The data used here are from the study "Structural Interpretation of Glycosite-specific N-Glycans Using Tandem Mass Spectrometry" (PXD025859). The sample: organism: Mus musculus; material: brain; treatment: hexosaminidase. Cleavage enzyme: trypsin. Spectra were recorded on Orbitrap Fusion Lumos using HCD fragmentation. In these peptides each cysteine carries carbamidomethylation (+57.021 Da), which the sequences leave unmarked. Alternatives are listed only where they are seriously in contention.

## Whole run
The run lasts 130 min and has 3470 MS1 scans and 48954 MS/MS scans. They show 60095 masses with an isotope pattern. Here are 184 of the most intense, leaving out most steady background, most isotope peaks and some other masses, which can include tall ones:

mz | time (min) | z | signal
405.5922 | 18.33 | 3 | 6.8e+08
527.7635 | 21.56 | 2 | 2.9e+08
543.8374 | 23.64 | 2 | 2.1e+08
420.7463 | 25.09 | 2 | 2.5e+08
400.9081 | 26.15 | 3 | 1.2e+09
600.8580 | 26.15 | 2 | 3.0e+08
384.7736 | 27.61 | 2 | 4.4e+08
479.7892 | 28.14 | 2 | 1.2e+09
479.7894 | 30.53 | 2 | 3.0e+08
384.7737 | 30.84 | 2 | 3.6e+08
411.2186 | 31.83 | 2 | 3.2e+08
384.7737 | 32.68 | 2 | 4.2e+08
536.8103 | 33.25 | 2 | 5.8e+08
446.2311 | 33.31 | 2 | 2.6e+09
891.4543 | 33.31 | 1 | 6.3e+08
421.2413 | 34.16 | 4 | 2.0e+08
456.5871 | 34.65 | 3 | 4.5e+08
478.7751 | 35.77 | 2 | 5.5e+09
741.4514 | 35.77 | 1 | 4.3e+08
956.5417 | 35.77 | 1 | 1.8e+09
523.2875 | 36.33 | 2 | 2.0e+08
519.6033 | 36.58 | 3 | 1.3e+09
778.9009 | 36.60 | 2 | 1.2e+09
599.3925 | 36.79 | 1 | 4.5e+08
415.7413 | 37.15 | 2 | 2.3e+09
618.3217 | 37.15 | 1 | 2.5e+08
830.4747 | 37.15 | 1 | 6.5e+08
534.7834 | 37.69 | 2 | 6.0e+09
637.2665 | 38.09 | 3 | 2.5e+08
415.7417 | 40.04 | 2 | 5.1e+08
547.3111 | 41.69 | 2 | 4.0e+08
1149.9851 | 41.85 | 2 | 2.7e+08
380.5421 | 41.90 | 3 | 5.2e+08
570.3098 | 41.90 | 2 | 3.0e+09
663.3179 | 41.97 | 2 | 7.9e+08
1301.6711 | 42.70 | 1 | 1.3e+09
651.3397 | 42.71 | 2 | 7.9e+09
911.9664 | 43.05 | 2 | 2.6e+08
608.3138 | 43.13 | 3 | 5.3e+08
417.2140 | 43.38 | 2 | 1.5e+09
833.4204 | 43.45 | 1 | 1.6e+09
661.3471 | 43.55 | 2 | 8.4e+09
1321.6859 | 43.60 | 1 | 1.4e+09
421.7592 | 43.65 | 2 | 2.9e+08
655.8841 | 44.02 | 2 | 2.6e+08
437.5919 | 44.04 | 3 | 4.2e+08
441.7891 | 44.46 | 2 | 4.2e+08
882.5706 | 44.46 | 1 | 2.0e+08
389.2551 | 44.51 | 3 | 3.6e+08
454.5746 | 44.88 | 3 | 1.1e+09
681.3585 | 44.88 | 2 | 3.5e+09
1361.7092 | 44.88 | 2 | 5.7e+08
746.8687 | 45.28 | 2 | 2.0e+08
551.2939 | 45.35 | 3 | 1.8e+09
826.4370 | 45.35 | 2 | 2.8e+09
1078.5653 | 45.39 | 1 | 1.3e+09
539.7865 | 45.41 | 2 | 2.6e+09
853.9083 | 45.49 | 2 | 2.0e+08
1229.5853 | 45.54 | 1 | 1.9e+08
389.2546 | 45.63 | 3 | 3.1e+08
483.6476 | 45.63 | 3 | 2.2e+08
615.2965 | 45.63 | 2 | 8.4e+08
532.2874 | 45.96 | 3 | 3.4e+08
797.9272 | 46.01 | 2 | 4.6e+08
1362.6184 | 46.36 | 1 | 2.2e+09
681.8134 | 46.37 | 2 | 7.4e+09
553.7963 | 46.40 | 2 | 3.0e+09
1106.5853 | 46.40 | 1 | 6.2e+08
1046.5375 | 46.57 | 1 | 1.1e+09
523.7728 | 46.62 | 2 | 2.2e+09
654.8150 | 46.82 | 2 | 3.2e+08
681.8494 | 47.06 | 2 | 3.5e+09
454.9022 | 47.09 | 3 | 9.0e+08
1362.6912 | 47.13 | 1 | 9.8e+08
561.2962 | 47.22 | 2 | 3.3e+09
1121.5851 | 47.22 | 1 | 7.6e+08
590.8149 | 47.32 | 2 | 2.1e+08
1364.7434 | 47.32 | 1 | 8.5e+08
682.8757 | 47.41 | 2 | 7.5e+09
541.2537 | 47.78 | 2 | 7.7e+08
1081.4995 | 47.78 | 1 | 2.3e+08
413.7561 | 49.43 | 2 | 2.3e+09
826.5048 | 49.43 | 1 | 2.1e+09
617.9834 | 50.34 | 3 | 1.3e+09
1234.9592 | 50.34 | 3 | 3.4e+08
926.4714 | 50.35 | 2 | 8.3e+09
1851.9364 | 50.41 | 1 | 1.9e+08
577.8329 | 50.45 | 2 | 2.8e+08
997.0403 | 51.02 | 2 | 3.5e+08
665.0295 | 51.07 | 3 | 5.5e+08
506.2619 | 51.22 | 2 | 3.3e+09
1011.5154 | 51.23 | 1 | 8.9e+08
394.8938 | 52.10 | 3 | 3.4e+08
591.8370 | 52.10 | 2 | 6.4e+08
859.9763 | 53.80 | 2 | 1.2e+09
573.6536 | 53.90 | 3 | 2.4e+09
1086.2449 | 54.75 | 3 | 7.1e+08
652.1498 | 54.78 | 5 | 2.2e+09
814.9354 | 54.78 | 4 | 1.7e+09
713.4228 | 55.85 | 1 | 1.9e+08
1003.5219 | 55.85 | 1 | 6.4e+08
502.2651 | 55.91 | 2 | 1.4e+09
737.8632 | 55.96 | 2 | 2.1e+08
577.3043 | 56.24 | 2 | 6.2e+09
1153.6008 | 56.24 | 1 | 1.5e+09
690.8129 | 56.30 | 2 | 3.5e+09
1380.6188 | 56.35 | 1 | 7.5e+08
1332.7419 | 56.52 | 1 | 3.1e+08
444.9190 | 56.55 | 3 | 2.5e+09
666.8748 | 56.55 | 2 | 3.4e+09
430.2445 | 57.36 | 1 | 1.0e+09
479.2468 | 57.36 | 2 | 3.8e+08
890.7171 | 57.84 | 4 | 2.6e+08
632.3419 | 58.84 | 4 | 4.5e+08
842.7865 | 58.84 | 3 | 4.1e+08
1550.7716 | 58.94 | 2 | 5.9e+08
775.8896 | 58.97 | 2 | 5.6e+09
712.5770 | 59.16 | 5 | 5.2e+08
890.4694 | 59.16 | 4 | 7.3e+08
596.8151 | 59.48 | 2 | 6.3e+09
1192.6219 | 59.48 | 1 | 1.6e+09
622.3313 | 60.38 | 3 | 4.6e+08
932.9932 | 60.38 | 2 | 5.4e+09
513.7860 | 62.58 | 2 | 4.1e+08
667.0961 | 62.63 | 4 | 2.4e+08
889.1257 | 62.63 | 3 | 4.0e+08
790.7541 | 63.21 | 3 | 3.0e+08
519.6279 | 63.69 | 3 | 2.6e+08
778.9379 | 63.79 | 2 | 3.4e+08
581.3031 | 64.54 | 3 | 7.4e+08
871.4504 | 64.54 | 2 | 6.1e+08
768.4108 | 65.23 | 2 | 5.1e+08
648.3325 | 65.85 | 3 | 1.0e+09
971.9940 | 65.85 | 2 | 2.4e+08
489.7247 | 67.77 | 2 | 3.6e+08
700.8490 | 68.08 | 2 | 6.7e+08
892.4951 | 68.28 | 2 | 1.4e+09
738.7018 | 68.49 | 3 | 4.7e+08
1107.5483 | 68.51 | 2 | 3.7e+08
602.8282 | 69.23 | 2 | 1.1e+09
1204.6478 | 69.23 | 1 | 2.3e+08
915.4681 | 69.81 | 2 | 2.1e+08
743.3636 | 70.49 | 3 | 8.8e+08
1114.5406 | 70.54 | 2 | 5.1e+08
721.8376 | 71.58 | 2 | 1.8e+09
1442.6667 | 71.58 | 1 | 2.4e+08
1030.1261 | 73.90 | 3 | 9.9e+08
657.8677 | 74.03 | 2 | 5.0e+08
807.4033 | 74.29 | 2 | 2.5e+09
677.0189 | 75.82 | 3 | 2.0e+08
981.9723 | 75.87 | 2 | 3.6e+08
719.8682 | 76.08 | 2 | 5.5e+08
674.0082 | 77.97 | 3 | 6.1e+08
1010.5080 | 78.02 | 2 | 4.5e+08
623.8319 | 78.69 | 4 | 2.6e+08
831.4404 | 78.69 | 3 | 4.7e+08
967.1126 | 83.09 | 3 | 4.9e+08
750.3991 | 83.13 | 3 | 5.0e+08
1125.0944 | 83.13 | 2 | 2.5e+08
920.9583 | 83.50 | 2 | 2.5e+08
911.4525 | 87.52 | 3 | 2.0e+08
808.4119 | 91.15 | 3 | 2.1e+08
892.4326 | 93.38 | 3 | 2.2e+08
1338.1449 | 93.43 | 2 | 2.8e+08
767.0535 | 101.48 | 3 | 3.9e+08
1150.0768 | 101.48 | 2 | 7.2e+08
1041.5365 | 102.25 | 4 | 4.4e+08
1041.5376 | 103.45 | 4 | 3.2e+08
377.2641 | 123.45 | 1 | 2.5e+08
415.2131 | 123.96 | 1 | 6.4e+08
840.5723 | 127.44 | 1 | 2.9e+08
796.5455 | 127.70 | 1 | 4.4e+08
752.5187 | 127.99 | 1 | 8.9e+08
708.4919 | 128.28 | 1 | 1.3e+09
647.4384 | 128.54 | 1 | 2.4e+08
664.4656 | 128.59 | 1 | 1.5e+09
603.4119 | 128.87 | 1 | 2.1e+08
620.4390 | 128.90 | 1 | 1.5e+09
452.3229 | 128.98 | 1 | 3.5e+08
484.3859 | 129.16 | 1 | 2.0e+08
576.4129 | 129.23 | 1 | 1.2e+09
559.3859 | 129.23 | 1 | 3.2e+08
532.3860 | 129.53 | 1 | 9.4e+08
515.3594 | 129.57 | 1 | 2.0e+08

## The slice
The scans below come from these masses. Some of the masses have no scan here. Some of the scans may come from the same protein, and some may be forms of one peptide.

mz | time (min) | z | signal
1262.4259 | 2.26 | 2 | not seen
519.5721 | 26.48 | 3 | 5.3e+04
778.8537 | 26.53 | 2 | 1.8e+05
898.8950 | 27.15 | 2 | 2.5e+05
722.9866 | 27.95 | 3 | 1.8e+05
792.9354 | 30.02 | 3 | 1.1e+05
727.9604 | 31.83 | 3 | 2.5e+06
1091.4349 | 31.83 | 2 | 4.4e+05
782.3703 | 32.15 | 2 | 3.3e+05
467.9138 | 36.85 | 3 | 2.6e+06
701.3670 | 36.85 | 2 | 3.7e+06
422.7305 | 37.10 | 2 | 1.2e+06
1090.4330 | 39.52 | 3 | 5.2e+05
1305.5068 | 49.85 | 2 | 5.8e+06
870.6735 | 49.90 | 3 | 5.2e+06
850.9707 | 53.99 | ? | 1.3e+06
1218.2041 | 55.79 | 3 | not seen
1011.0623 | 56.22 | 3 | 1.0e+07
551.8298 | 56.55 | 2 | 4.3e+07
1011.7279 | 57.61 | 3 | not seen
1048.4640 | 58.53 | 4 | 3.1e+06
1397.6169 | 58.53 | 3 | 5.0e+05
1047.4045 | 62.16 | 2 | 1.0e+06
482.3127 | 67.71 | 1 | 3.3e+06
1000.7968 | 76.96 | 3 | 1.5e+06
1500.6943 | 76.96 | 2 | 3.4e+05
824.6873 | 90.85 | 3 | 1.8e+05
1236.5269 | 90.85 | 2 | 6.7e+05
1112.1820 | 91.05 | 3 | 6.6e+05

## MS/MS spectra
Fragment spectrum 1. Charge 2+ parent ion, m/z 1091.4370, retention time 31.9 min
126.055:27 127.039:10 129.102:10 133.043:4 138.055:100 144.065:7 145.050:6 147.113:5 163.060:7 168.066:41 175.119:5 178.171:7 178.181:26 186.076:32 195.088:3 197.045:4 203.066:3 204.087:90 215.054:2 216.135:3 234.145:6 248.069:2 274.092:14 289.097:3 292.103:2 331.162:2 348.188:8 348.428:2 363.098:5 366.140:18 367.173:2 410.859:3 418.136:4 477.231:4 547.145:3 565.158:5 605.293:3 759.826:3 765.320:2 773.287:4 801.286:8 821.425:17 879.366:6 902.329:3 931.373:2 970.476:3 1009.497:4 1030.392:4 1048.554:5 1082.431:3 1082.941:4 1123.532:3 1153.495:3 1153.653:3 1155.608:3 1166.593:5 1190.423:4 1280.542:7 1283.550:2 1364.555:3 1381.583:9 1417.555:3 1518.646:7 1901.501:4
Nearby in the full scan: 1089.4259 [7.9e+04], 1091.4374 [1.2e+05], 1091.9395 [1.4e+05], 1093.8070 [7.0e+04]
Top hit: SDSCDVHTGACLNCQENSK (confidence 98%)
Protein: Multiple epidermal growth factor-like domains protein 9 (Megf9, Q8BH27)
Ion assignments: 129.102 y1-H2O, 133.043 C(cam) immonium, 147.113 y1, 203.066 b2, 216.135 y2-H2O, 234.145 y2, 331.162 y3-NH3, 348.188 y3, 477.231 y4, 547.145 b5-H2O, 565.158 b5, 605.293 y5, 759.826 y13++, 765.320 y6, 773.287 a7, 801.286 b7, 879.366 y7, 902.329 b8, 1030.392 b10, 1082.431 precursor-H2O++, 1082.941 precursor-H2O++ 13C, 1190.423 b11, 1280.542 y11, 1364.555 y12-NH3, 1381.583 y12, 1417.555 b13, 1518.646 y13

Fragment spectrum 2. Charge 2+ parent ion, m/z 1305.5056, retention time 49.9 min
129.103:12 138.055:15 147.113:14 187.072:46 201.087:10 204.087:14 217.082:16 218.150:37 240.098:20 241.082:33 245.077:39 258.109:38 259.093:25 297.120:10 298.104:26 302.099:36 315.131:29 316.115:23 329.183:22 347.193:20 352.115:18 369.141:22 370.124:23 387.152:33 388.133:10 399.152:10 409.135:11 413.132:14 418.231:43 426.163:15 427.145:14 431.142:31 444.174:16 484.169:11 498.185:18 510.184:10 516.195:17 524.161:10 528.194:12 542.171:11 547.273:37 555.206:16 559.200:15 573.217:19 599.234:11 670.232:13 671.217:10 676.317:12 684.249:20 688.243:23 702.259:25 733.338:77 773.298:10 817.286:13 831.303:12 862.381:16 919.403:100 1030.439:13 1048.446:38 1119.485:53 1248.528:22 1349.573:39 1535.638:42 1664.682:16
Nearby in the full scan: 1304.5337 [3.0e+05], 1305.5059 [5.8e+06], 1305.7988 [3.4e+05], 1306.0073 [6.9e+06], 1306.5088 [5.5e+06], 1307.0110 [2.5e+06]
Top hit: DEGEQEEEEGETEAEGEGEEAEAK (confidence 99%)
Protein: Neurofilament medium polypeptide (Nefm, P08553)
Ion assignments: 129.103 y1-H2O, 147.113 y1, 187.072 int(EG), 201.087 int(EA), 217.082 a2, 218.150 y2, 240.098 int(EQ-H2O), 241.082 int(EE-H2O), 245.077 b2, 258.109 int(EQ), 259.093 int(EE), 297.120 int(GEQ-H2O), 298.104 int(EGE-H2O), 302.099 b3, 315.131 int(GEQ), 316.115 int(EGE), 329.183 y3-H2O, 347.193 y3, 369.141 int(EQE-H2O), 370.124 int(EEE-H2O), 387.152 int(EQE), 388.133 int(EEE), 413.132 b4-H2O, 418.231 y4, 431.142 b4, 444.174 int(EGEQ), 516.195 int(EQEE), 542.171 b5-NH3, 547.273 y5, 559.200 b5, 670.232 b6-H2O, 671.217 b6-NH3, 676.317 y6, 688.243 b6, 733.338 y7, 817.286 b7, 862.381 y8, 919.403 y9, 1030.439 y10-H2O, 1048.446 y10, 1119.485 y11, 1248.528 y12, 1349.573 y13, 1535.638 y15, 1664.682 y16

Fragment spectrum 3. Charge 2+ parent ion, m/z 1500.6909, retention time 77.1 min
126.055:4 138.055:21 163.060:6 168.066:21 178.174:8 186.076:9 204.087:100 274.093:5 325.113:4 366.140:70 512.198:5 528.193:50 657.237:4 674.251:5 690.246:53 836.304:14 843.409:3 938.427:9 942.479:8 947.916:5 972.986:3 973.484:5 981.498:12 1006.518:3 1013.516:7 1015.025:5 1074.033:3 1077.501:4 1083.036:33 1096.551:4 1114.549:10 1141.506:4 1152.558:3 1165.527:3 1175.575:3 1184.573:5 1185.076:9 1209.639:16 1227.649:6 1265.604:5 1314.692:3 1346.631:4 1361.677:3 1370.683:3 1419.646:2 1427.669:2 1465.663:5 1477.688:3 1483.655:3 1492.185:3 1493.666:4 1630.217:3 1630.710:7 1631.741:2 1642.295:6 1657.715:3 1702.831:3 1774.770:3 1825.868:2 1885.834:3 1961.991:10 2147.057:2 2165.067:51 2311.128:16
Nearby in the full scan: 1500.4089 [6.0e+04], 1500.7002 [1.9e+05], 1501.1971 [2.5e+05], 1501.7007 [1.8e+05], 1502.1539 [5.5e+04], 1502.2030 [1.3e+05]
Top hit: DVTVIEGEVATISCQVNK, glycosylated (about 1038 Da of glycan, composition uncertain) (confidence 90%)
Protein: Cell adhesion molecule 1 (Cadm1, Q8R5M8)
Ion assignments: 138.055 HexNAc fragment, 168.066 HexNAc-2H2O, 186.076 HexNAc-H2O, 204.087 HexNAc, 366.140 HexHexNAc, 512.198 HexHexNAcFuc, 528.193 Hex2HexNAc, 843.409 b8, 942.479 b9, 981.498 Y0++, 1013.516 b10, 1083.036 Y1++, 1096.551 b11-H2O, 1184.573 Y2++, 1185.076 Y2++ 13C, 1209.639 b12-H2O, 1227.649 b12, 1265.604 Y3++, 1346.631 Y4++, 1427.669 Y5++, 1961.991 Y0, 2165.067 Y1, 2311.128 Y1+Fuc

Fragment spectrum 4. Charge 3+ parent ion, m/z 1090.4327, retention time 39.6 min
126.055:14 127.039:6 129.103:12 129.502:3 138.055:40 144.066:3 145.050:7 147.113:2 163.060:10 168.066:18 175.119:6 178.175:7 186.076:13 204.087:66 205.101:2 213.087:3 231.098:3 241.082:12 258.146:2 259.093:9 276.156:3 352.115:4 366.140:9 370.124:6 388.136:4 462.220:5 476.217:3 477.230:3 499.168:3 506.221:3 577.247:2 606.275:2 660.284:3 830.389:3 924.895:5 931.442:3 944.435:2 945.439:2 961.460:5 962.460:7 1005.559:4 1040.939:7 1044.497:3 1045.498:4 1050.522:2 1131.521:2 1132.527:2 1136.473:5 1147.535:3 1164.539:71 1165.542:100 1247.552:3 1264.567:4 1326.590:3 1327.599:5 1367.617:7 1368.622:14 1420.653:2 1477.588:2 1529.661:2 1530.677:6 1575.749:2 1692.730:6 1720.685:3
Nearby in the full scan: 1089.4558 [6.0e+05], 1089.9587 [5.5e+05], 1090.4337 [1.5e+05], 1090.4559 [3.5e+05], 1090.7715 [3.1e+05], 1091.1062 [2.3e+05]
Top hit: EEEEEGQEEEEEEDEGVKSDQAEEGGSEK (confidence 90%)
Protein: Neurofilament medium polypeptide (Nefm, P08553)
Ion assignments: 129.103 y1-H2O, 147.113 y1, 231.098 a2, 241.082 b2-H2O, 258.146 y2-H2O, 259.093 b2, 276.156 y2, 370.124 b3-H2O, 388.136 b3, 477.230 y5, 499.168 b4-H2O, 606.275 y6, 1136.473 y11, 1264.567 y12, 1420.653 y14

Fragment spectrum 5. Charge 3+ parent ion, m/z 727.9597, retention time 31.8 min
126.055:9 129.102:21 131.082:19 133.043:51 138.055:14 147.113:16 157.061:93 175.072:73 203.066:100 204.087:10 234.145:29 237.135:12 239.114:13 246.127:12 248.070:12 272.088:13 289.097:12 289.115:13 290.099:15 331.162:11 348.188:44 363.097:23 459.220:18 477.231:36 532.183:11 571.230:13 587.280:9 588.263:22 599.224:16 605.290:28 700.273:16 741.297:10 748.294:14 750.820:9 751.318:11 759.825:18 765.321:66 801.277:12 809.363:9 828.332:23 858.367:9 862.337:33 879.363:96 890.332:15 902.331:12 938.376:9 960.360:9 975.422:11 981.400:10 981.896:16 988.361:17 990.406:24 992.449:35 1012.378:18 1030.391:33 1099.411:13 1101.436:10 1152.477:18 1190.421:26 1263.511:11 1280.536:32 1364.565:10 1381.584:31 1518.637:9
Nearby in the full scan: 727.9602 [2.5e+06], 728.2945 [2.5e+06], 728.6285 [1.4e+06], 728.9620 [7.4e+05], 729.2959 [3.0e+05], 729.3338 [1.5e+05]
The same neutral mass as scan 1, at another charge and at about the same time. The peaks in common include that scan's y4, y5, y6, y7, y11, y12, y13 and y13++.
Top hit: SDSCDVHTGACLNCQENSK (confidence 99%)
Protein: Multiple epidermal growth factor-like domains protein 9 (Megf9, Q8BH27)
Ion assignments: 129.102 y1-H2O, 133.043 C(cam) immonium, 147.113 y1, 175.072 a2, 203.066 b2, 234.145 y2, 237.135 int(VH), 239.114 int(HT), 248.070 int(SC), 272.088 b3-H2O, 289.097 int(CQ), 290.099 b3, 331.162 y3-NH3, 348.188 y3, 363.097 int(DSC), 459.220 y4-H2O, 477.231 y4, 532.183 int(NCQE), 587.280 y5-H2O, 588.263 y5-NH3, 605.290 y5, 700.273 b13-H2O++, 748.294 y6-NH3, 750.820 y13-H2O++, 751.318 y13-NH3++, 759.825 y13++, 765.321 y6, 801.277 b7, 809.363 y14++, 858.367 y15-NH3++, 862.337 y7-NH3, 879.363 y7, 902.331 b8, 938.376 y16-NH3++, 975.422 y8-NH3, 981.400 y17-H2O++, 981.896 y17-NH3++, 990.406 y17++, 992.449 y8, 1012.378 b10-H2O, 1030.391 b10, 1152.477 y9, 1190.421 b11, 1263.511 y11-NH3, 1280.536 y11, 1364.565 y12-NH3, 1381.584 y12, 1518.637 y13

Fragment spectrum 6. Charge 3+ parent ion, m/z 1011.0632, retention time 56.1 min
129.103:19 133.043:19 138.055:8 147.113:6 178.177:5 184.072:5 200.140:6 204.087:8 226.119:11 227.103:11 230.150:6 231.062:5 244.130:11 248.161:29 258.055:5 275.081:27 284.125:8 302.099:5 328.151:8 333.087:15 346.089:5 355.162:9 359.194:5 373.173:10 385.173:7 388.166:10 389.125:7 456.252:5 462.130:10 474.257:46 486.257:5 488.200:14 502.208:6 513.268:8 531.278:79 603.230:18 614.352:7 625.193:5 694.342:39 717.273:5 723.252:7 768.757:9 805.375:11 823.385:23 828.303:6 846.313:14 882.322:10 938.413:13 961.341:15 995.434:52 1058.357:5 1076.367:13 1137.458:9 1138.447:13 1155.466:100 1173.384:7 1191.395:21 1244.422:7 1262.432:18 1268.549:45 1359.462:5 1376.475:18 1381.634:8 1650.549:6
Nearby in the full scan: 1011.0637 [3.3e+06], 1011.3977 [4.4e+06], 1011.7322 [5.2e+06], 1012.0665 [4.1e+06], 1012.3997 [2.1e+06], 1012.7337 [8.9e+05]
Top hit: DKEDDGGEDDDANCNLICGDEYGPETK (confidence 99%)
Protein: Isoform 2 of ATP-dependent RNA helicase A (Dhx9, O70133-2) (or a close relative)
Ion assignments: 129.103 y1-H2O, 133.043 C(cam) immonium, 147.113 y1, 226.119 b2-H2O, 227.103 b2-NH3, 230.150 y2-H2O, 231.062 int(DD), 244.130 b2, 248.161 y2, 275.081 int(NC), 284.125 int(GPE), 302.099 int(GED), 328.151 int(PET), 333.087 int(CGD), 346.089 int(DDD), 355.162 b3-H2O, 359.194 y3-H2O, 373.173 b3, 385.173 int(GPET), 388.166 int(CNL), 389.125 int(NCN), 462.130 int(CGDE), 474.257 y4, 488.200 b4, 502.208 int(NCNL), 513.268 y5-H2O, 531.278 y5, 603.230 b5, 694.342 y6, 717.273 b7, 768.757 b14++, 805.375 y7-H2O, 823.385 y7, 828.303 b8-H2O, 846.313 b8, 882.322 b16++, 938.413 y8, 961.341 b9, 995.434 y9, 1058.357 b10-H2O, 1076.367 b10, 1137.458 y10-H2O, 1138.447 y10-NH3, 1155.466 y10, 1173.384 b11-H2O, 1191.395 b11, 1244.422 b12-H2O, 1262.432 b12, 1268.549 y11, 1376.475 b13, 1381.634 y12, 1650.549 b15

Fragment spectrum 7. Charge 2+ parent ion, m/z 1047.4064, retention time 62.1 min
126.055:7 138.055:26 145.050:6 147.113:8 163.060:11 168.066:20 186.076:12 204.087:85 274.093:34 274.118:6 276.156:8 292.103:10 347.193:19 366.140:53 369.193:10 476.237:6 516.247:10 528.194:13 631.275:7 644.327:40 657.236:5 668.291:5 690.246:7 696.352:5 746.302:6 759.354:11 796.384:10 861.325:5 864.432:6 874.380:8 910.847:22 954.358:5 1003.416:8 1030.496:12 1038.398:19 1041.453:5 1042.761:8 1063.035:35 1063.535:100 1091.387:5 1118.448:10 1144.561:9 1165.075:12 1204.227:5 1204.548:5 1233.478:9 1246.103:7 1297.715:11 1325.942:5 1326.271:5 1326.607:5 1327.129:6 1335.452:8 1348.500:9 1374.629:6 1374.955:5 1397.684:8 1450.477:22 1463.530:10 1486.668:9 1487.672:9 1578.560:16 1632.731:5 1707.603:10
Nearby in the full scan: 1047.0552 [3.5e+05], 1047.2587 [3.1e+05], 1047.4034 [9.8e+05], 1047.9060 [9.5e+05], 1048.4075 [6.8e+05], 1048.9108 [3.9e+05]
Top hit: WSLEDDDDDEDDPAEAEK (confidence 99%)
Protein: Probable ATP-dependent RNA helicase DDX46 (Ddx46, Q569Z5)
Ion assignments: 147.113 y1, 274.118 b2, 276.156 y2, 347.193 y3, 369.193 b3-H2O, 476.237 y4, 516.247 b4, 631.275 b5, 644.327 y6, 746.302 b6, 759.354 y7, 861.325 b7, 874.380 y8, 910.847 y16++, 954.358 y17++, 1003.416 y9, 1038.398 precursor-H2O++, 1091.387 b9, 1118.448 y10, 1233.478 y11, 1335.452 b11, 1348.500 y12, 1450.477 b12, 1463.530 y13, 1578.560 y14, 1707.603 y15

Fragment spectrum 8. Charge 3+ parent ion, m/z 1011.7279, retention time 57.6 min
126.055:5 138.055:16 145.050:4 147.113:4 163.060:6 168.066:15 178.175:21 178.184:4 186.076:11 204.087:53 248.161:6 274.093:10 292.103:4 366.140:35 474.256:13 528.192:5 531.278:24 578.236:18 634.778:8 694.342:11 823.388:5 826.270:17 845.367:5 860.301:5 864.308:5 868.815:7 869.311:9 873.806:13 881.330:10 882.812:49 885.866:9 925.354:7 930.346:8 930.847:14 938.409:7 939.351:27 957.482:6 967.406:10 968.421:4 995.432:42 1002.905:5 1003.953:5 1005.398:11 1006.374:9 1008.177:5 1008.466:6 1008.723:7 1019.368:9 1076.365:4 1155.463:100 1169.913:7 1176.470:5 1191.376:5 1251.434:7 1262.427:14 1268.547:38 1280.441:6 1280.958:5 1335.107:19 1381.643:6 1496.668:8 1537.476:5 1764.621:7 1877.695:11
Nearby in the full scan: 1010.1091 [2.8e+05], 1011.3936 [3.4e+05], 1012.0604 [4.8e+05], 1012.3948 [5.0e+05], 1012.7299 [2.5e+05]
Top hit: DKEDDGGEDDDAN(+0.98)CNLICGDEYGPETK at M+1 (confidence 50%); else DKEDDGGEDDDANCN(+0.98)LICGDEYGPETK at M+1 (confidence 40%)
Protein: Isoform 2 of ATP-dependent RNA helicase A (Dhx9, O70133-2) (or a close relative)
Ion assignments, assuming the first: 147.113 y1, 248.161 y2, 474.256 y4, 531.278 y5, 578.236 y10++, 634.778 y11++, 694.342 y6, 823.388 y7, 826.270 b15++, 873.806 b16-H2O++, 882.812 b16++, 885.866 y15++, 930.346 b17-H2O++, 930.847 b17-NH3++, 938.409 y8, 939.351 b17++, 995.432 y9, 1019.368 b18++, 1076.365 b10, 1155.463 y10, 1169.913 b21++, 1251.434 b22++, 1262.427 b12, 1268.547 y11, 1381.643 y12, 1537.476 b14, 1764.621 b16, 1877.695 b17

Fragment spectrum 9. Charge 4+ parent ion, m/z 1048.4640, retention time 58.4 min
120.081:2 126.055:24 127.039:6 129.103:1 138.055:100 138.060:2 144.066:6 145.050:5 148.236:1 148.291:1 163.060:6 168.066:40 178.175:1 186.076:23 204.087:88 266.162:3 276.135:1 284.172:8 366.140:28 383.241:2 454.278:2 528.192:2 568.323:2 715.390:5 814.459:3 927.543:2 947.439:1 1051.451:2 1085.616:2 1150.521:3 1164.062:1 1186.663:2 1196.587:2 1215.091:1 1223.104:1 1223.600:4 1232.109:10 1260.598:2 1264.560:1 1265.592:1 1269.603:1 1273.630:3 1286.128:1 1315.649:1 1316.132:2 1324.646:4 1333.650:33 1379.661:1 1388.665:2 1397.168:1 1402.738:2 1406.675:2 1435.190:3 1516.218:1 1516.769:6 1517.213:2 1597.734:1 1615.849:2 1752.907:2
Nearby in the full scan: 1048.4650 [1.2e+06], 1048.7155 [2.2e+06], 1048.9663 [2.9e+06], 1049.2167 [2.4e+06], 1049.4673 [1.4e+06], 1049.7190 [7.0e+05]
Top hit: FQN(+1727.61)SSFHVNSETGTLVFNAVHK (confidence 90%)
Protein: Junctional adhesion molecule C (Jam3, Q9D8B7)
Ion assignments: 120.081 F immonium, 129.103 y1-H2O, 138.055 HexNAc fragment, 144.066 HexNAc fragment, 168.066 HexNAc-2H2O, 186.076 HexNAc-H2O, 204.087 HexNAc, 266.162 y2-H2O, 276.135 b2, 284.172 y2, 366.140 HexHexNAc, 383.241 y3, 454.278 y4, 528.192 Hex2HexNAc, 568.323 y5, 715.390 y6, 814.459 y7, 927.543 y8, 947.439 b8, 1085.616 y10, 1186.663 y11, 1232.109 Y0++, 1333.650 Y1++, 1402.738 y13, 1406.675 Y1+Fuc++, 1435.190 Y2++, 1516.218 Y3++, 1516.769 y14, 1615.849 y15, 1752.907 y16

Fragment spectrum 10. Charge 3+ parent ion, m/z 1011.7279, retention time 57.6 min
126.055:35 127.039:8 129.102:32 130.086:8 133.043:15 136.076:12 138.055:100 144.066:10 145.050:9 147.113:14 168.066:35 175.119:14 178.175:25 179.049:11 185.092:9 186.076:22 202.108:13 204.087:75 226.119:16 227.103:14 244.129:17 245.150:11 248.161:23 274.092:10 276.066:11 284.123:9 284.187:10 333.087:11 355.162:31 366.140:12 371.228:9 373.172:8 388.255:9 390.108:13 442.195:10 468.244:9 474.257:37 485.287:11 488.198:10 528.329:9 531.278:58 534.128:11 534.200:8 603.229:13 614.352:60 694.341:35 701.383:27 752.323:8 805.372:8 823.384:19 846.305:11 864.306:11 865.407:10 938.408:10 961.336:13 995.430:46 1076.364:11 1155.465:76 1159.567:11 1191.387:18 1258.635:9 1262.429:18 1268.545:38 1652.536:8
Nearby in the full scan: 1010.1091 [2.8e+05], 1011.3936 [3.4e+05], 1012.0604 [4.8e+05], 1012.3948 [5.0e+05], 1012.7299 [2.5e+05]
Top hit: DKEDDGGEDDDANCN(+0.98)LICGDEYGPETK at M+1 (confidence 45%); else DKEDDGGEDDDAN(+0.98)CNLICGDEYGPETK at M+1 (confidence 40%); else anything else (confidence 15%)
Protein: Isoform 2 of ATP-dependent RNA helicase A (Dhx9, O70133-2) (or a close relative)
Ion assignments, assuming the first: 129.102 y1-H2O, 130.086 y1-NH3, 133.043 C(cam) immonium, 136.076 Y immonium, 147.113 y1, 226.119 b2-H2O, 227.103 b2-NH3, 244.129 b2, 248.161 y2, 276.066 int(CN(+0.98)), 284.123 int(GPE), 333.087 int(CGD), 355.162 b3-H2O, 373.172 b3, 390.108 int(NCN(+0.98)), 474.257 y4, 488.198 b4, 531.278 y5, 603.229 b5, 694.341 y6, 805.372 y7-H2O, 823.384 y7, 846.305 b8, 938.408 y8, 961.336 b9, 995.430 y9, 1076.364 b10, 1155.465 y10, 1191.387 b11, 1262.429 b12, 1268.545 y11

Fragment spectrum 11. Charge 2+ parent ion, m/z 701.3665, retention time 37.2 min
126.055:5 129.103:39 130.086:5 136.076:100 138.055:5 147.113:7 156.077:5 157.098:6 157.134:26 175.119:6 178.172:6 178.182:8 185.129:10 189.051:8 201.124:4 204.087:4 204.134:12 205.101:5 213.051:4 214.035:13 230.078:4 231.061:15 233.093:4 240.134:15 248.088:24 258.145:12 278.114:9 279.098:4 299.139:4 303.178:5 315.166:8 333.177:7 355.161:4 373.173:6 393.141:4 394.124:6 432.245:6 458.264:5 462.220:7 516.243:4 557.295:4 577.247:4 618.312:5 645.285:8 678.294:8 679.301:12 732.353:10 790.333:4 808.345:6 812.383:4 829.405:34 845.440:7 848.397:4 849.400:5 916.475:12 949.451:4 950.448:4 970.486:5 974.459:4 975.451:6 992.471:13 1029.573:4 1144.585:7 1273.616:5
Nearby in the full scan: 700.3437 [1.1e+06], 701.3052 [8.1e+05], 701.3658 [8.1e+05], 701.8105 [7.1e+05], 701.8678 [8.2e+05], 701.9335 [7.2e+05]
Top hit: KEDIAINGEVEGK (confidence 99%)
Protein: Neurofilament medium polypeptide (Nefm, P08553)
Ion assignments: 129.103 y1-H2O, 130.086 y1-NH3, 147.113 y1, 204.134 y2, 240.134 b2-H2O, 258.145 b2, 315.166 y3-H2O, 333.177 y3, 355.161 b3-H2O, 373.173 b3, 432.245 y4, 557.295 b5, 618.312 y6, 732.353 y7, 845.440 y8, 916.475 y9, 970.486 b9, 1144.585 y11

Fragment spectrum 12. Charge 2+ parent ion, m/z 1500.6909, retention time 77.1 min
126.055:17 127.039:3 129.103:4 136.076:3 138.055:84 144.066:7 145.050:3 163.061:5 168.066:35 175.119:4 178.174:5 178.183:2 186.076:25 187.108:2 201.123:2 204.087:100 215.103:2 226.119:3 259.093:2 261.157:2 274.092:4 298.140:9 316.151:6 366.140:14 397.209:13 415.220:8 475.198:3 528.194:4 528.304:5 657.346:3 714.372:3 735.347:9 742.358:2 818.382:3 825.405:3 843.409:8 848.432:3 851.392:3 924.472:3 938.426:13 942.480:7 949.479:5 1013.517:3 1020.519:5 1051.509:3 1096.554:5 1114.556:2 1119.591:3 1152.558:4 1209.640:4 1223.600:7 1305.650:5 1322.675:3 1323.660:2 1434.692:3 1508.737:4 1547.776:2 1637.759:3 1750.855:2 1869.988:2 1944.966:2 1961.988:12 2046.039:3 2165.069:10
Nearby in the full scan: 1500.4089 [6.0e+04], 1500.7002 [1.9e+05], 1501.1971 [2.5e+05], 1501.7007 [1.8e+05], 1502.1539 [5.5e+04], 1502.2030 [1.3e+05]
Top hit: DVTVIEGEVATISCQVNK with an N-glycan of about 1038 Da, composition not settled (confidence 90%)
Protein: Cell adhesion molecule 1 (Cadm1, Q8R5M8)
Ion assignments: 129.103 y1-H2O, 138.055 HexNAc fragment, 144.066 HexNAc fragment, 168.066 HexNAc-2H2O, 186.076 HexNAc-H2O, 187.108 a2, 201.123 int(VT), 204.087 HexNAc, 215.103 b2, 261.157 y2, 298.140 b3-H2O, 316.151 b3, 366.140 HexHexNAc, 397.209 b4-H2O, 415.220 b4, 475.198 int(SCQV), 528.194 Hex2HexNAc, 528.304 b5, 657.346 b6, 714.372 b7, 735.347 y6, 825.405 b8-H2O, 843.409 b8, 848.432 y7, 924.472 b9-H2O, 942.480 b9, 949.479 y8, 1013.517 b10, 1020.519 y9, 1096.554 b11-H2O, 1114.556 b11, 1119.591 y10, 1209.640 b12-H2O, 1305.650 y12, 1434.692 y13, 1547.776 y14, 1961.988 Y0, 2165.069 Y1

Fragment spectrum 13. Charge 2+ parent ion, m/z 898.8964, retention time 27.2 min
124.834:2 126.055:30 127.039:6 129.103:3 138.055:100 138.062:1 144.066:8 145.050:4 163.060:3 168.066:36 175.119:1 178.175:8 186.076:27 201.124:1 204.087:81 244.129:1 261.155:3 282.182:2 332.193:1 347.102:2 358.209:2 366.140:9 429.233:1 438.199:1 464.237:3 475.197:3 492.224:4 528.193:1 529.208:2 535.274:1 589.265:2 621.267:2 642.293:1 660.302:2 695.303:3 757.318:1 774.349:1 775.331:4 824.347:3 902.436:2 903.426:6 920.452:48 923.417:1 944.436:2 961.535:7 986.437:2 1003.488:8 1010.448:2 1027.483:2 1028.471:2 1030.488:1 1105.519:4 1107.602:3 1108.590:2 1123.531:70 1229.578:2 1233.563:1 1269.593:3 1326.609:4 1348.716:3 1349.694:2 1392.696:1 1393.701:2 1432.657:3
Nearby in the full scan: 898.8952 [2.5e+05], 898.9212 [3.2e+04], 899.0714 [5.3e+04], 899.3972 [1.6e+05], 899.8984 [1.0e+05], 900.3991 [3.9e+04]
Top hit: LSVECAN(+876.32)K (confidence 90%)
Protein: Synaptophysin (Syp, Q62277)
Ion assignments: 129.103 y1-H2O, 138.055 HexNAc fragment, 144.066 HexNAc fragment, 168.066 HexNAc-2H2O, 186.076 HexNAc-H2O, 201.124 b2, 204.087 HexNAc, 244.129 y2-NH3, 261.155 y2, 282.182 b3-H2O, 332.193 y3, 366.140 HexHexNAc, 429.233 b4, 475.197 y4-NH3, 492.224 y4, 528.193 Hex2HexNAc, 589.265 b5, 621.267 y5, 642.293 b6-H2O, 660.302 b6, 757.318 b7-NH3, 774.349 b7, 920.452 Y0, 1123.531 Y1, 1269.593 Y1+Fuc, 1326.609 Y2

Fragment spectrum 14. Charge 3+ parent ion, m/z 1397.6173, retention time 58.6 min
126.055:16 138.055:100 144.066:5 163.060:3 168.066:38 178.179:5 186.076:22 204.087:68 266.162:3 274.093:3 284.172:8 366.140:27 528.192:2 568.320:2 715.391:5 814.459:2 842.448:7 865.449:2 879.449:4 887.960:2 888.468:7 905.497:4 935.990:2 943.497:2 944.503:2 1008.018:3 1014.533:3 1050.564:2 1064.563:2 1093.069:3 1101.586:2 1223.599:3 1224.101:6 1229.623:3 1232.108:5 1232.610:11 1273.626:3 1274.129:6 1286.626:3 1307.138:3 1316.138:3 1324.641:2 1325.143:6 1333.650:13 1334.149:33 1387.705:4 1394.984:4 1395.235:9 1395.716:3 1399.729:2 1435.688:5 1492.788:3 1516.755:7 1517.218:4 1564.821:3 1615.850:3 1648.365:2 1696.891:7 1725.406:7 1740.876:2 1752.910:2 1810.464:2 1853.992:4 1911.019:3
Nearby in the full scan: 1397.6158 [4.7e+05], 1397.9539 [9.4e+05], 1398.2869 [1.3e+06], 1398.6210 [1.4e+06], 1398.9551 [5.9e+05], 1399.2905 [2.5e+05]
Top hit: FQNSSFHVNSETGTLVFNAVHK plus an N-glycan near 1728 Da; its composition is open (confidence 90%)
Protein: Junctional adhesion molecule C (Jam3, Q9D8B7)
Ion assignments: 138.055 HexNAc fragment, 144.066 HexNAc fragment, 168.066 HexNAc-2H2O, 186.076 HexNAc-H2O, 204.087 HexNAc, 266.162 y2-H2O, 284.172 y2, 366.140 HexHexNAc, 528.192 Hex2HexNAc, 568.320 y5, 715.391 y6, 814.459 y7, 1232.108 Y0++, 1232.610 Y0++ 13C, 1333.650 Y1++, 1334.149 Y1++ 13C, 1615.850 y15, 1752.910 y16

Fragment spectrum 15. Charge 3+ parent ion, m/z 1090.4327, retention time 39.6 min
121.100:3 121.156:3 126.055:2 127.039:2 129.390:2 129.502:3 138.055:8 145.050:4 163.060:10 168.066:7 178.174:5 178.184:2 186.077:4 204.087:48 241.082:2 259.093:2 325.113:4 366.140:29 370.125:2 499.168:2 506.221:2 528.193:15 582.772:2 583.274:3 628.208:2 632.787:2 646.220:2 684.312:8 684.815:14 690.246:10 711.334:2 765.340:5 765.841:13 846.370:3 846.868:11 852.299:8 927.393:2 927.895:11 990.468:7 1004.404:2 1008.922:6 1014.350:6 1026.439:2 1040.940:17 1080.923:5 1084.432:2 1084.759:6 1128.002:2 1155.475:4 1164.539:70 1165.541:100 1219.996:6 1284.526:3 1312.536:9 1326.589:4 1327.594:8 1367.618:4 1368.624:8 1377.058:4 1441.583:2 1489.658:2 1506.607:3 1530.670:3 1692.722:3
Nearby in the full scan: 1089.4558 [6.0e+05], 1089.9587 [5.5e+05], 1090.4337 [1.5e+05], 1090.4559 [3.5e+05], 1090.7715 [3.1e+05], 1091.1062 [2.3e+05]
Top hit: EEEEEGQEEEEEEDEGVKSDQAEEGGSEK (confidence 90%)
Protein: Neurofilament medium polypeptide (Nefm, P08553)
Ion assignments: 241.082 b2-H2O, 259.093 b2, 370.125 b3-H2O, 499.168 b4-H2O, 628.208 b5-H2O, 632.787 y12++, 646.220 b5, 1004.404 y27+++, 1026.439 y19++, 1084.432 precursor-H2O+++, 1084.759 precursor-NH3+++, 1155.475 y21++, 1219.996 y22++, 1312.536 y24++, 1377.058 y25++, 1441.583 y26++

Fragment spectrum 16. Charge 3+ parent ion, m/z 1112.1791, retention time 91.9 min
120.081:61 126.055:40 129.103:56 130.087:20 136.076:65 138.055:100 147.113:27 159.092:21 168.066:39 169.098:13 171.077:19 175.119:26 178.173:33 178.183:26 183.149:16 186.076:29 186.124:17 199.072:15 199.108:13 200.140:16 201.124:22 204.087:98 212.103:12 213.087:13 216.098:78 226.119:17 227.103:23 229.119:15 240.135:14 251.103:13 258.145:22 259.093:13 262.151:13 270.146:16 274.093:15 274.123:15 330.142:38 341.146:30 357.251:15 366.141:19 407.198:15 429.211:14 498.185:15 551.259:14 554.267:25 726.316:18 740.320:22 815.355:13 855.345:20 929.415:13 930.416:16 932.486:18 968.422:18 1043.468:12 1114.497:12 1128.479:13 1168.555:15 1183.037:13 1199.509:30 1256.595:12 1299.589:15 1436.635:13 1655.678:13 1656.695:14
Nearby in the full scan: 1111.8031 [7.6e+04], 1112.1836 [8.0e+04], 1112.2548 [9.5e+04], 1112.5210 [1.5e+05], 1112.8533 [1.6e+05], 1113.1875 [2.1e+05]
Top hit: LAYSSAM(+15.99)LSSAESSLDFSQSSSLLN(+0.98)GGSGGDYK at M+1 (confidence 60%); else anything else (confidence 40%)
Protein: Neurofilament medium polypeptide (Nefm, P08553), if the peptide is right
Ion assignments: 120.081 F immonium, 129.103 y1-H2O, 130.087 y1-NH3, 136.076 Y immonium, 147.113 y1, 407.198 y3-H2O, 740.320 b7, 855.345 y9, 968.422 y10, 1168.555 y12

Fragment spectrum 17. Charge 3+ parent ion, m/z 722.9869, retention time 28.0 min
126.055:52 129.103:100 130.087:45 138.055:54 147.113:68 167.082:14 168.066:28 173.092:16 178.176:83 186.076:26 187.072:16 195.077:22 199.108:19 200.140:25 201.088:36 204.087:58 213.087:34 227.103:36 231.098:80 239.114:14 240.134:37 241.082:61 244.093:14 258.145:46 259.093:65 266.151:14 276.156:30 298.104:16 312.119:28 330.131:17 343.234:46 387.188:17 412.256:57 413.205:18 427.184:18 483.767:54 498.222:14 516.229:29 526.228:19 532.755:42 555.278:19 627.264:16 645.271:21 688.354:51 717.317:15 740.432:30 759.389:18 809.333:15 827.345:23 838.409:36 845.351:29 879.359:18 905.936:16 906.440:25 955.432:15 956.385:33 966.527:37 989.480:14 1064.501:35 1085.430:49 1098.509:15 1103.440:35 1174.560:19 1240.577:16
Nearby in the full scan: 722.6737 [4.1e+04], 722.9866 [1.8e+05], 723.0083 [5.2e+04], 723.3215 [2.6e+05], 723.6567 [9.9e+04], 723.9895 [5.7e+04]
Top hit: EEAEEKEEEPEAEKS(+79.97)PVK (confidence 90%)
Protein: Neurofilament medium polypeptide (Nefm, P08553)
Ion assignments: 129.103 y1-H2O, 130.087 y1-NH3, 147.113 y1, 173.092 int(EA-CO), 199.108 int(EP-CO), 201.088 int(EA), 227.103 int(EP), 231.098 a2, 240.134 int(EK-H2O), 241.082 b2-H2O, 258.145 int(EK), 259.093 b2, 312.119 b3-H2O, 330.131 b3, 343.234 y3, 387.188 int(EEK), 412.256 y4-H3PO4, 427.184 int(EPEA), 483.767 y9-H3PO4++, 516.229 int(EEKE), 532.755 y9++, 555.278 int(PEAEK), 740.432 y7-H3PO4, 827.345 b7-H2O, 838.409 y7, 845.351 b7, 905.936 y16-H3PO4++, 906.440 y16-H3PO4++ 13C, 956.385 b8-H2O, 966.527 y9-H3PO4, 1064.501 y9, 1085.430 b9-H2O, 1103.440 b9

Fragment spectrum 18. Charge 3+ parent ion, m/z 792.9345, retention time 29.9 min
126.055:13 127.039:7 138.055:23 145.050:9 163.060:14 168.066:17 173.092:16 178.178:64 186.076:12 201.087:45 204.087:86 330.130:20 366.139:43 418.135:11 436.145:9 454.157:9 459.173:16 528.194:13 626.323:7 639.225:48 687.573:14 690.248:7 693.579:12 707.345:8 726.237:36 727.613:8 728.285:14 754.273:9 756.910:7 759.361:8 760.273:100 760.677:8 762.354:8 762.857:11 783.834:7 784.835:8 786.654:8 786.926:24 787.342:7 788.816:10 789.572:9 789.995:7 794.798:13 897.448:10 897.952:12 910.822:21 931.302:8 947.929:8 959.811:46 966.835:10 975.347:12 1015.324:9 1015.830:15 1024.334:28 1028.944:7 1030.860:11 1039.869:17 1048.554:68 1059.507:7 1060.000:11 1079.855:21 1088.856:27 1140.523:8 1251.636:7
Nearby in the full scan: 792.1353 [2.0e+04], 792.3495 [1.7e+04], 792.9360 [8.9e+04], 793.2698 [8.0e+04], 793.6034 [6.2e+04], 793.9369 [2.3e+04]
Top hit: AEEEGGS(+79.97)EEEGSDRS(+79.97)PQES(+79.97)K (confidence 50%); else AEEEGGSEEEGS(+79.97)DRS(+79.97)PQES(+79.97)K (confidence 20%); else AEEEGGS(+79.97)EEEGS(+79.97)DRSPQES(+79.97)K (confidence 10%); else anything else (confidence 20%)
The fragments leave the site open.
Protein: Neurofilament medium polypeptide (Nefm, P08553), if the peptide is right
Ion assignments, assuming the first: 173.092 a2, 201.087 b2, 330.130 b3, 418.135 y6++, 459.173 b4, 690.248 y11++, 726.237 y18+++, 760.273 precursor-H3PO4+++, 786.926 precursor-H2O+++, 910.822 y16-H3PO4++, 931.302 y15++, 959.811 y16++, 975.347 y17-H3PO4++, 1015.324 y17-H2O++, 1015.830 y17-NH3++, 1024.334 y17++, 1039.869 y18-H3PO4++, 1079.855 y18-H2O++, 1088.856 y18++

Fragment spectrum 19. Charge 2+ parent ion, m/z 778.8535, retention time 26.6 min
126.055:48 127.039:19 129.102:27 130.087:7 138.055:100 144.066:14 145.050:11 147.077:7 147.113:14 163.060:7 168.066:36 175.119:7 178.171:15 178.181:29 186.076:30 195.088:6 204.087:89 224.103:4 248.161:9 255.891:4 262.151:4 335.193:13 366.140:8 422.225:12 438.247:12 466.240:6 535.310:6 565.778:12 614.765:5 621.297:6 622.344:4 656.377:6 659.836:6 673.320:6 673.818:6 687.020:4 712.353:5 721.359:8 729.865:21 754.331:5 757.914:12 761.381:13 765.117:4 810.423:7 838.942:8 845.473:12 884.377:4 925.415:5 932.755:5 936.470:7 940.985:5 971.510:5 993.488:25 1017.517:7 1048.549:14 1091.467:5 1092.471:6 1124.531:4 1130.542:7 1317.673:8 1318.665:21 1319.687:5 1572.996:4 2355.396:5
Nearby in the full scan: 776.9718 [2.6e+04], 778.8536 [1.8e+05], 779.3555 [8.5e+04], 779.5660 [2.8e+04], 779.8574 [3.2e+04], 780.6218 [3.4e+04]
Top hit: ISQHGGS(+79.97)STSLSSTK (confidence 90%); else ISQHGGSS(+79.97)TSLSSTK (confidence 5%)
The fragments leave the site open.
Protein: Serine/threonine-protein kinase DCLK1 (Dclk1, Q9JLM8)
Ion assignments, assuming the first: 129.102 y1-H2O, 130.087 y1-NH3, 147.113 y1, 248.161 y2, 335.193 y3, 422.225 y4, 438.247 a4, 466.240 b4, 535.310 y5, 565.778 y12-H3PO4++, 614.765 y12++, 622.344 y6, 673.320 y14-H3PO4++, 673.818 y14-H3PO4++ 13C, 729.865 precursor-H3PO4++, 810.423 y8, 936.470 y10-H3PO4, 993.488 y11-H3PO4, 1091.467 y11, 1092.471 y11 13C, 1124.531 b12-H3PO4, 1130.542 y12-H3PO4

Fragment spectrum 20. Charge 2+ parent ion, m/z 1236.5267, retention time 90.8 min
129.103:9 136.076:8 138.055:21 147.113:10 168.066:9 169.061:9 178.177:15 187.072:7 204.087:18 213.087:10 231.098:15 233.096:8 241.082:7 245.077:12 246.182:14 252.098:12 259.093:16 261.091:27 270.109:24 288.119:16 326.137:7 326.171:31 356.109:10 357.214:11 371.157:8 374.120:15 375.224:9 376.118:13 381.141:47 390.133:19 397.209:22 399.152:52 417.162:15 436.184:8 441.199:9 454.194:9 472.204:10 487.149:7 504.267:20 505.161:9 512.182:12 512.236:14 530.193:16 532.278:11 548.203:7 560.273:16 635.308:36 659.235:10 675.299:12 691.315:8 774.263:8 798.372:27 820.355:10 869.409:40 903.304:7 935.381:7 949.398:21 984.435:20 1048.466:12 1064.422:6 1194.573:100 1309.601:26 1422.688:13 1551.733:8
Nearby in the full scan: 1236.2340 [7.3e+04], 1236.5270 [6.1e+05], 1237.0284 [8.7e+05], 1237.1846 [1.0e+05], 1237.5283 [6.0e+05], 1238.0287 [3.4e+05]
Top hit: EGTEMEDEELDPLDAYMEEVK (confidence 99%)
Protein: Probable ATP-dependent RNA helicase DDX46 (Ddx46, Q569Z5)
Ion assignments: 129.103 y1-H2O, 136.076 Y immonium, 147.113 y1, 169.061 b2-H2O, 187.072 b2, 213.087 int(DP), 231.098 int(TE), 233.096 int(EM-CO), 241.082 int(EE-H2O), 245.077 int(ED), 246.182 y2, 259.093 int(EE), 261.091 int(EM), 270.109 b3-H2O, 288.119 b3, 326.171 int(LDP), 356.109 int(EDE-H2O), 357.214 y3-H2O, 374.120 int(EDE), 375.224 y3, 376.118 int(MED), 390.133 int(EME), 397.209 int(PLDA), 399.152 b4-H2O, 417.162 b4, 441.199 int(DPLD), 504.267 y4, 505.161 int(EMED), 530.193 b5-H2O, 548.203 b5, 560.273 int(PLDAY), 635.308 y5, 659.235 b6-H2O, 691.315 int(PLDAYM), 774.263 b7-H2O, 798.372 y6, 869.409 y7, 903.304 b8-H2O, 984.435 y8, 1194.573 y10, 1309.601 y11, 1422.688 y12, 1551.733 y13

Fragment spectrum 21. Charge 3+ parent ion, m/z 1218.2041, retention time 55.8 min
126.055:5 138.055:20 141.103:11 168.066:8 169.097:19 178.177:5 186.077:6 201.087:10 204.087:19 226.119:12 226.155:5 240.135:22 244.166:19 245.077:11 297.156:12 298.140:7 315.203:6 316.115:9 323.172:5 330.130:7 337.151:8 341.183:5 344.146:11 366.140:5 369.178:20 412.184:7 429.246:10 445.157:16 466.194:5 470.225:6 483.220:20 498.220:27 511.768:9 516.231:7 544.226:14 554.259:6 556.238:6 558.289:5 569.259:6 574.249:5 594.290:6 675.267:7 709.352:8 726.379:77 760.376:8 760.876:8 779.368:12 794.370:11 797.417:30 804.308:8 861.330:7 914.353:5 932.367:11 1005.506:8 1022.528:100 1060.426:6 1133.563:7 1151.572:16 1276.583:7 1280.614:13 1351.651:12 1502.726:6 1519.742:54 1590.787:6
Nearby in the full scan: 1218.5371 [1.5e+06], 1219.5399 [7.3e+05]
Top hit: AEDEVMEGAQGGEDAATGDSAAAPAAEEPQAPAENAPK (confidence 99%)
Protein: Nucleosome assembly protein 1-like 5 (Nap1l5, Q9JJF0)
Ion assignments: 141.103 int(AP-CO), 169.097 int(AP), 201.087 b2, 226.119 int(PQ), 226.155 y2-H2O, 240.135 int(AAP), 244.166 y2, 245.077 int(ED), 297.156 int(PQA), 298.140 int(PAE), 315.203 y3, 316.115 b3, 330.130 int(AEE), 344.146 int(DEV), 369.178 int(PAAE), 412.184 int(PAEN), 429.246 y4, 445.157 b4, 483.220 int(PAENA), 498.220 int(PAAEE), 511.768 y10++, 516.231 a5, 544.226 b5, 558.289 y5, 594.290 int(PQAPAE), 675.267 b6, 709.352 y7-NH3, 726.379 y7, 760.376 y15++, 760.876 y15++ 13C, 797.417 y8, 804.308 b7, 861.330 b8, 914.353 b9-H2O, 932.367 b9, 1005.506 y10-NH3, 1022.528 y10, 1060.426 b10, 1133.563 y11-H2O, 1151.572 y11, 1280.614 y12, 1351.651 y13, 1502.726 y15-NH3, 1519.742 y15, 1590.787 y16

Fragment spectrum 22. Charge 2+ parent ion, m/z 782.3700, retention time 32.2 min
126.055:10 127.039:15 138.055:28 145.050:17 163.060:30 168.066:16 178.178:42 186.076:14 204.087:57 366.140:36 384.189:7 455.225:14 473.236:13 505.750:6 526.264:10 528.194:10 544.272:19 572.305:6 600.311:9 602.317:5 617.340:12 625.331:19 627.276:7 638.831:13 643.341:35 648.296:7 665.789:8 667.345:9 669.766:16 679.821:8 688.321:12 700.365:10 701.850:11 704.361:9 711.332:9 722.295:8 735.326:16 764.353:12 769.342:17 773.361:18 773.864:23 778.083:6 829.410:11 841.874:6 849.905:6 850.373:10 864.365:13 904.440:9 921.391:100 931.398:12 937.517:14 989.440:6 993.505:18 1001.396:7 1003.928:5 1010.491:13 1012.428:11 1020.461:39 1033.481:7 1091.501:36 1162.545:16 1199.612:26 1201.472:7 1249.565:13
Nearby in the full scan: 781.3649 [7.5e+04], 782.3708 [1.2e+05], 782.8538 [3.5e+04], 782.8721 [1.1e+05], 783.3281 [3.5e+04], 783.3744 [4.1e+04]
Top hit: AAATSAAVGESADSEAR (confidence 99%)
Protein: Pantothenate kinase 2, mitochondrial (Pank2, Q7M753)
Ion assignments: 384.189 b5-H2O, 455.225 b6-H2O, 473.236 b6, 526.264 b7-H2O, 544.272 b7, 625.331 b8-H2O, 643.341 b8, 648.296 y6, 700.365 b9, 711.332 y15++, 735.326 y7, 773.361 precursor-H2O++, 773.864 precursor-NH3++, 829.410 b10, 864.365 y8, 921.391 y9, 1020.461 y10, 1091.501 y11, 1162.545 y12, 1249.565 y13

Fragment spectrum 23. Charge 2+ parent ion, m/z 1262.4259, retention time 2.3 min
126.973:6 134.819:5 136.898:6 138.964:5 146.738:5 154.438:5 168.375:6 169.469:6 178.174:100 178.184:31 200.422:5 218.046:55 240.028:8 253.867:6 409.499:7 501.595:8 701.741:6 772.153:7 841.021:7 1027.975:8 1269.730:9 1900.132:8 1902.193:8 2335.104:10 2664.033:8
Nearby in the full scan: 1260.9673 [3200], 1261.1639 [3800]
Top hit: unassigned

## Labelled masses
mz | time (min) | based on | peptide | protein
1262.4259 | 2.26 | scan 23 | unknown | -
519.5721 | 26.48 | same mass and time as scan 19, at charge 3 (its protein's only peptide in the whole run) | ISQHGGS(+79.97)STSLSSTK (site uncertain) | Dclk1 (rests on one peptide)
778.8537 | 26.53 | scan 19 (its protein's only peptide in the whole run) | ISQHGGS(+79.97)STSLSSTK (site uncertain) | Dclk1 (rests on one peptide)
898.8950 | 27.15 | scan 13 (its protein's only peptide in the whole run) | LSVECAN(+876.32)K | Syp (rests on one peptide)
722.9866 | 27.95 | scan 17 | EEAEEKEEEPEAEKS(+79.97)PVK | Nefm
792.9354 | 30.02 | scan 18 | AEEEGGS(+79.97)EEEGSDRS(+79.97)PQES(+79.97)K (only a guess) | Nefm, if the peptide is right
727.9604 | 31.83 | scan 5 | SDSCDVHTGACLNCQENSK | Megf9
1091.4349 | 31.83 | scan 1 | SDSCDVHTGACLNCQENSK | Megf9
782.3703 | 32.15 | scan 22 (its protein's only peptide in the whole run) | AAATSAAVGESADSEAR | Pank2 (rests on one peptide)
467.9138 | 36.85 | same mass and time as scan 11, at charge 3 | KEDIAINGEVEGK | Nefm
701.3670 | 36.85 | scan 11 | KEDIAINGEVEGK | Nefm
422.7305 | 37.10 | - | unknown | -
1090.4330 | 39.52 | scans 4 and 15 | EEEEEGQEEEEEEDEGVKSDQAEEGGSEK | Nefm
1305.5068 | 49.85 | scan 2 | DEGEQEEEEGETEAEGEGEEAEAK | Nefm
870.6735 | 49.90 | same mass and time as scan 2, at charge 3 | DEGEQEEEEGETEAEGEGEEAEAK | Nefm
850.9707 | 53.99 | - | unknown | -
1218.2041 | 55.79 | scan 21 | AEDEVMEGAQGGEDAATGDSAAAPAAEEPQAPAENAPK | Nap1l5
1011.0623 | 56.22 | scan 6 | DKEDDGGEDDDANCNLICGDEYGPETK | Dhx9 (or a close relative)
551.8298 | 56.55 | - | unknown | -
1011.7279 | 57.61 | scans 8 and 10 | DKEDDGGEDDDAN(+0.98)CNLICGDEYGPETK at M+1 (uncertain) | Dhx9 (or a close relative)
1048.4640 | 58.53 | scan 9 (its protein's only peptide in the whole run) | FQN(+1727.61)SSFHVNSETGTLVFNAVHK | Jam3 (rests on one peptide)
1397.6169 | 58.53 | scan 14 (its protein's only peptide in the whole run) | FQNSSFHVNSETGTLVFNAVHK with an N-glycan of about 1728 Da, composition not settled | Jam3 (rests on one peptide)
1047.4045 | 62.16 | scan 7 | WSLEDDDDDEDDPAEAEK | Ddx46
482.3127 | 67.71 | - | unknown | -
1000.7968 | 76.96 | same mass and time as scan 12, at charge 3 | DVTVIEGEVATISCQVNK with an N-glycan of about 1038 Da, composition not settled | Cadm1
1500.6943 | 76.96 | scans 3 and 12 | DVTVIEGEVATISCQVNK plus an N-glycan near 1038 Da; its composition is open | Cadm1
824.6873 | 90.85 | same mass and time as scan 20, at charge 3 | EGTEMEDEELDPLDAYMEEVK | Ddx46
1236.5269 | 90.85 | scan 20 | EGTEMEDEELDPLDAYMEEVK | Ddx46
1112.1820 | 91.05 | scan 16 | LAYSSAM(+15.99)LSSAESSLDFSQSSSLLN(+0.98)GGSGGDYK at M+1 (uncertain) | Nefm, if the peptide is right

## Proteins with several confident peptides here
- Scans 2, 4, 11, 15 and 17: 4 peptides of Neurofilament medium polypeptide (Nefm, P08553). These scans cover residues 488-505, 519-547, 554-577 and 729-741 of its 848 residues. Scans 16 and 18 may belong here too.
- Scans 7 and 20: 2 peptides of Probable ATP-dependent RNA helicase DDX46 (Ddx46, Q569Z5). These scans cover residues 198-236 of its 1032 residues.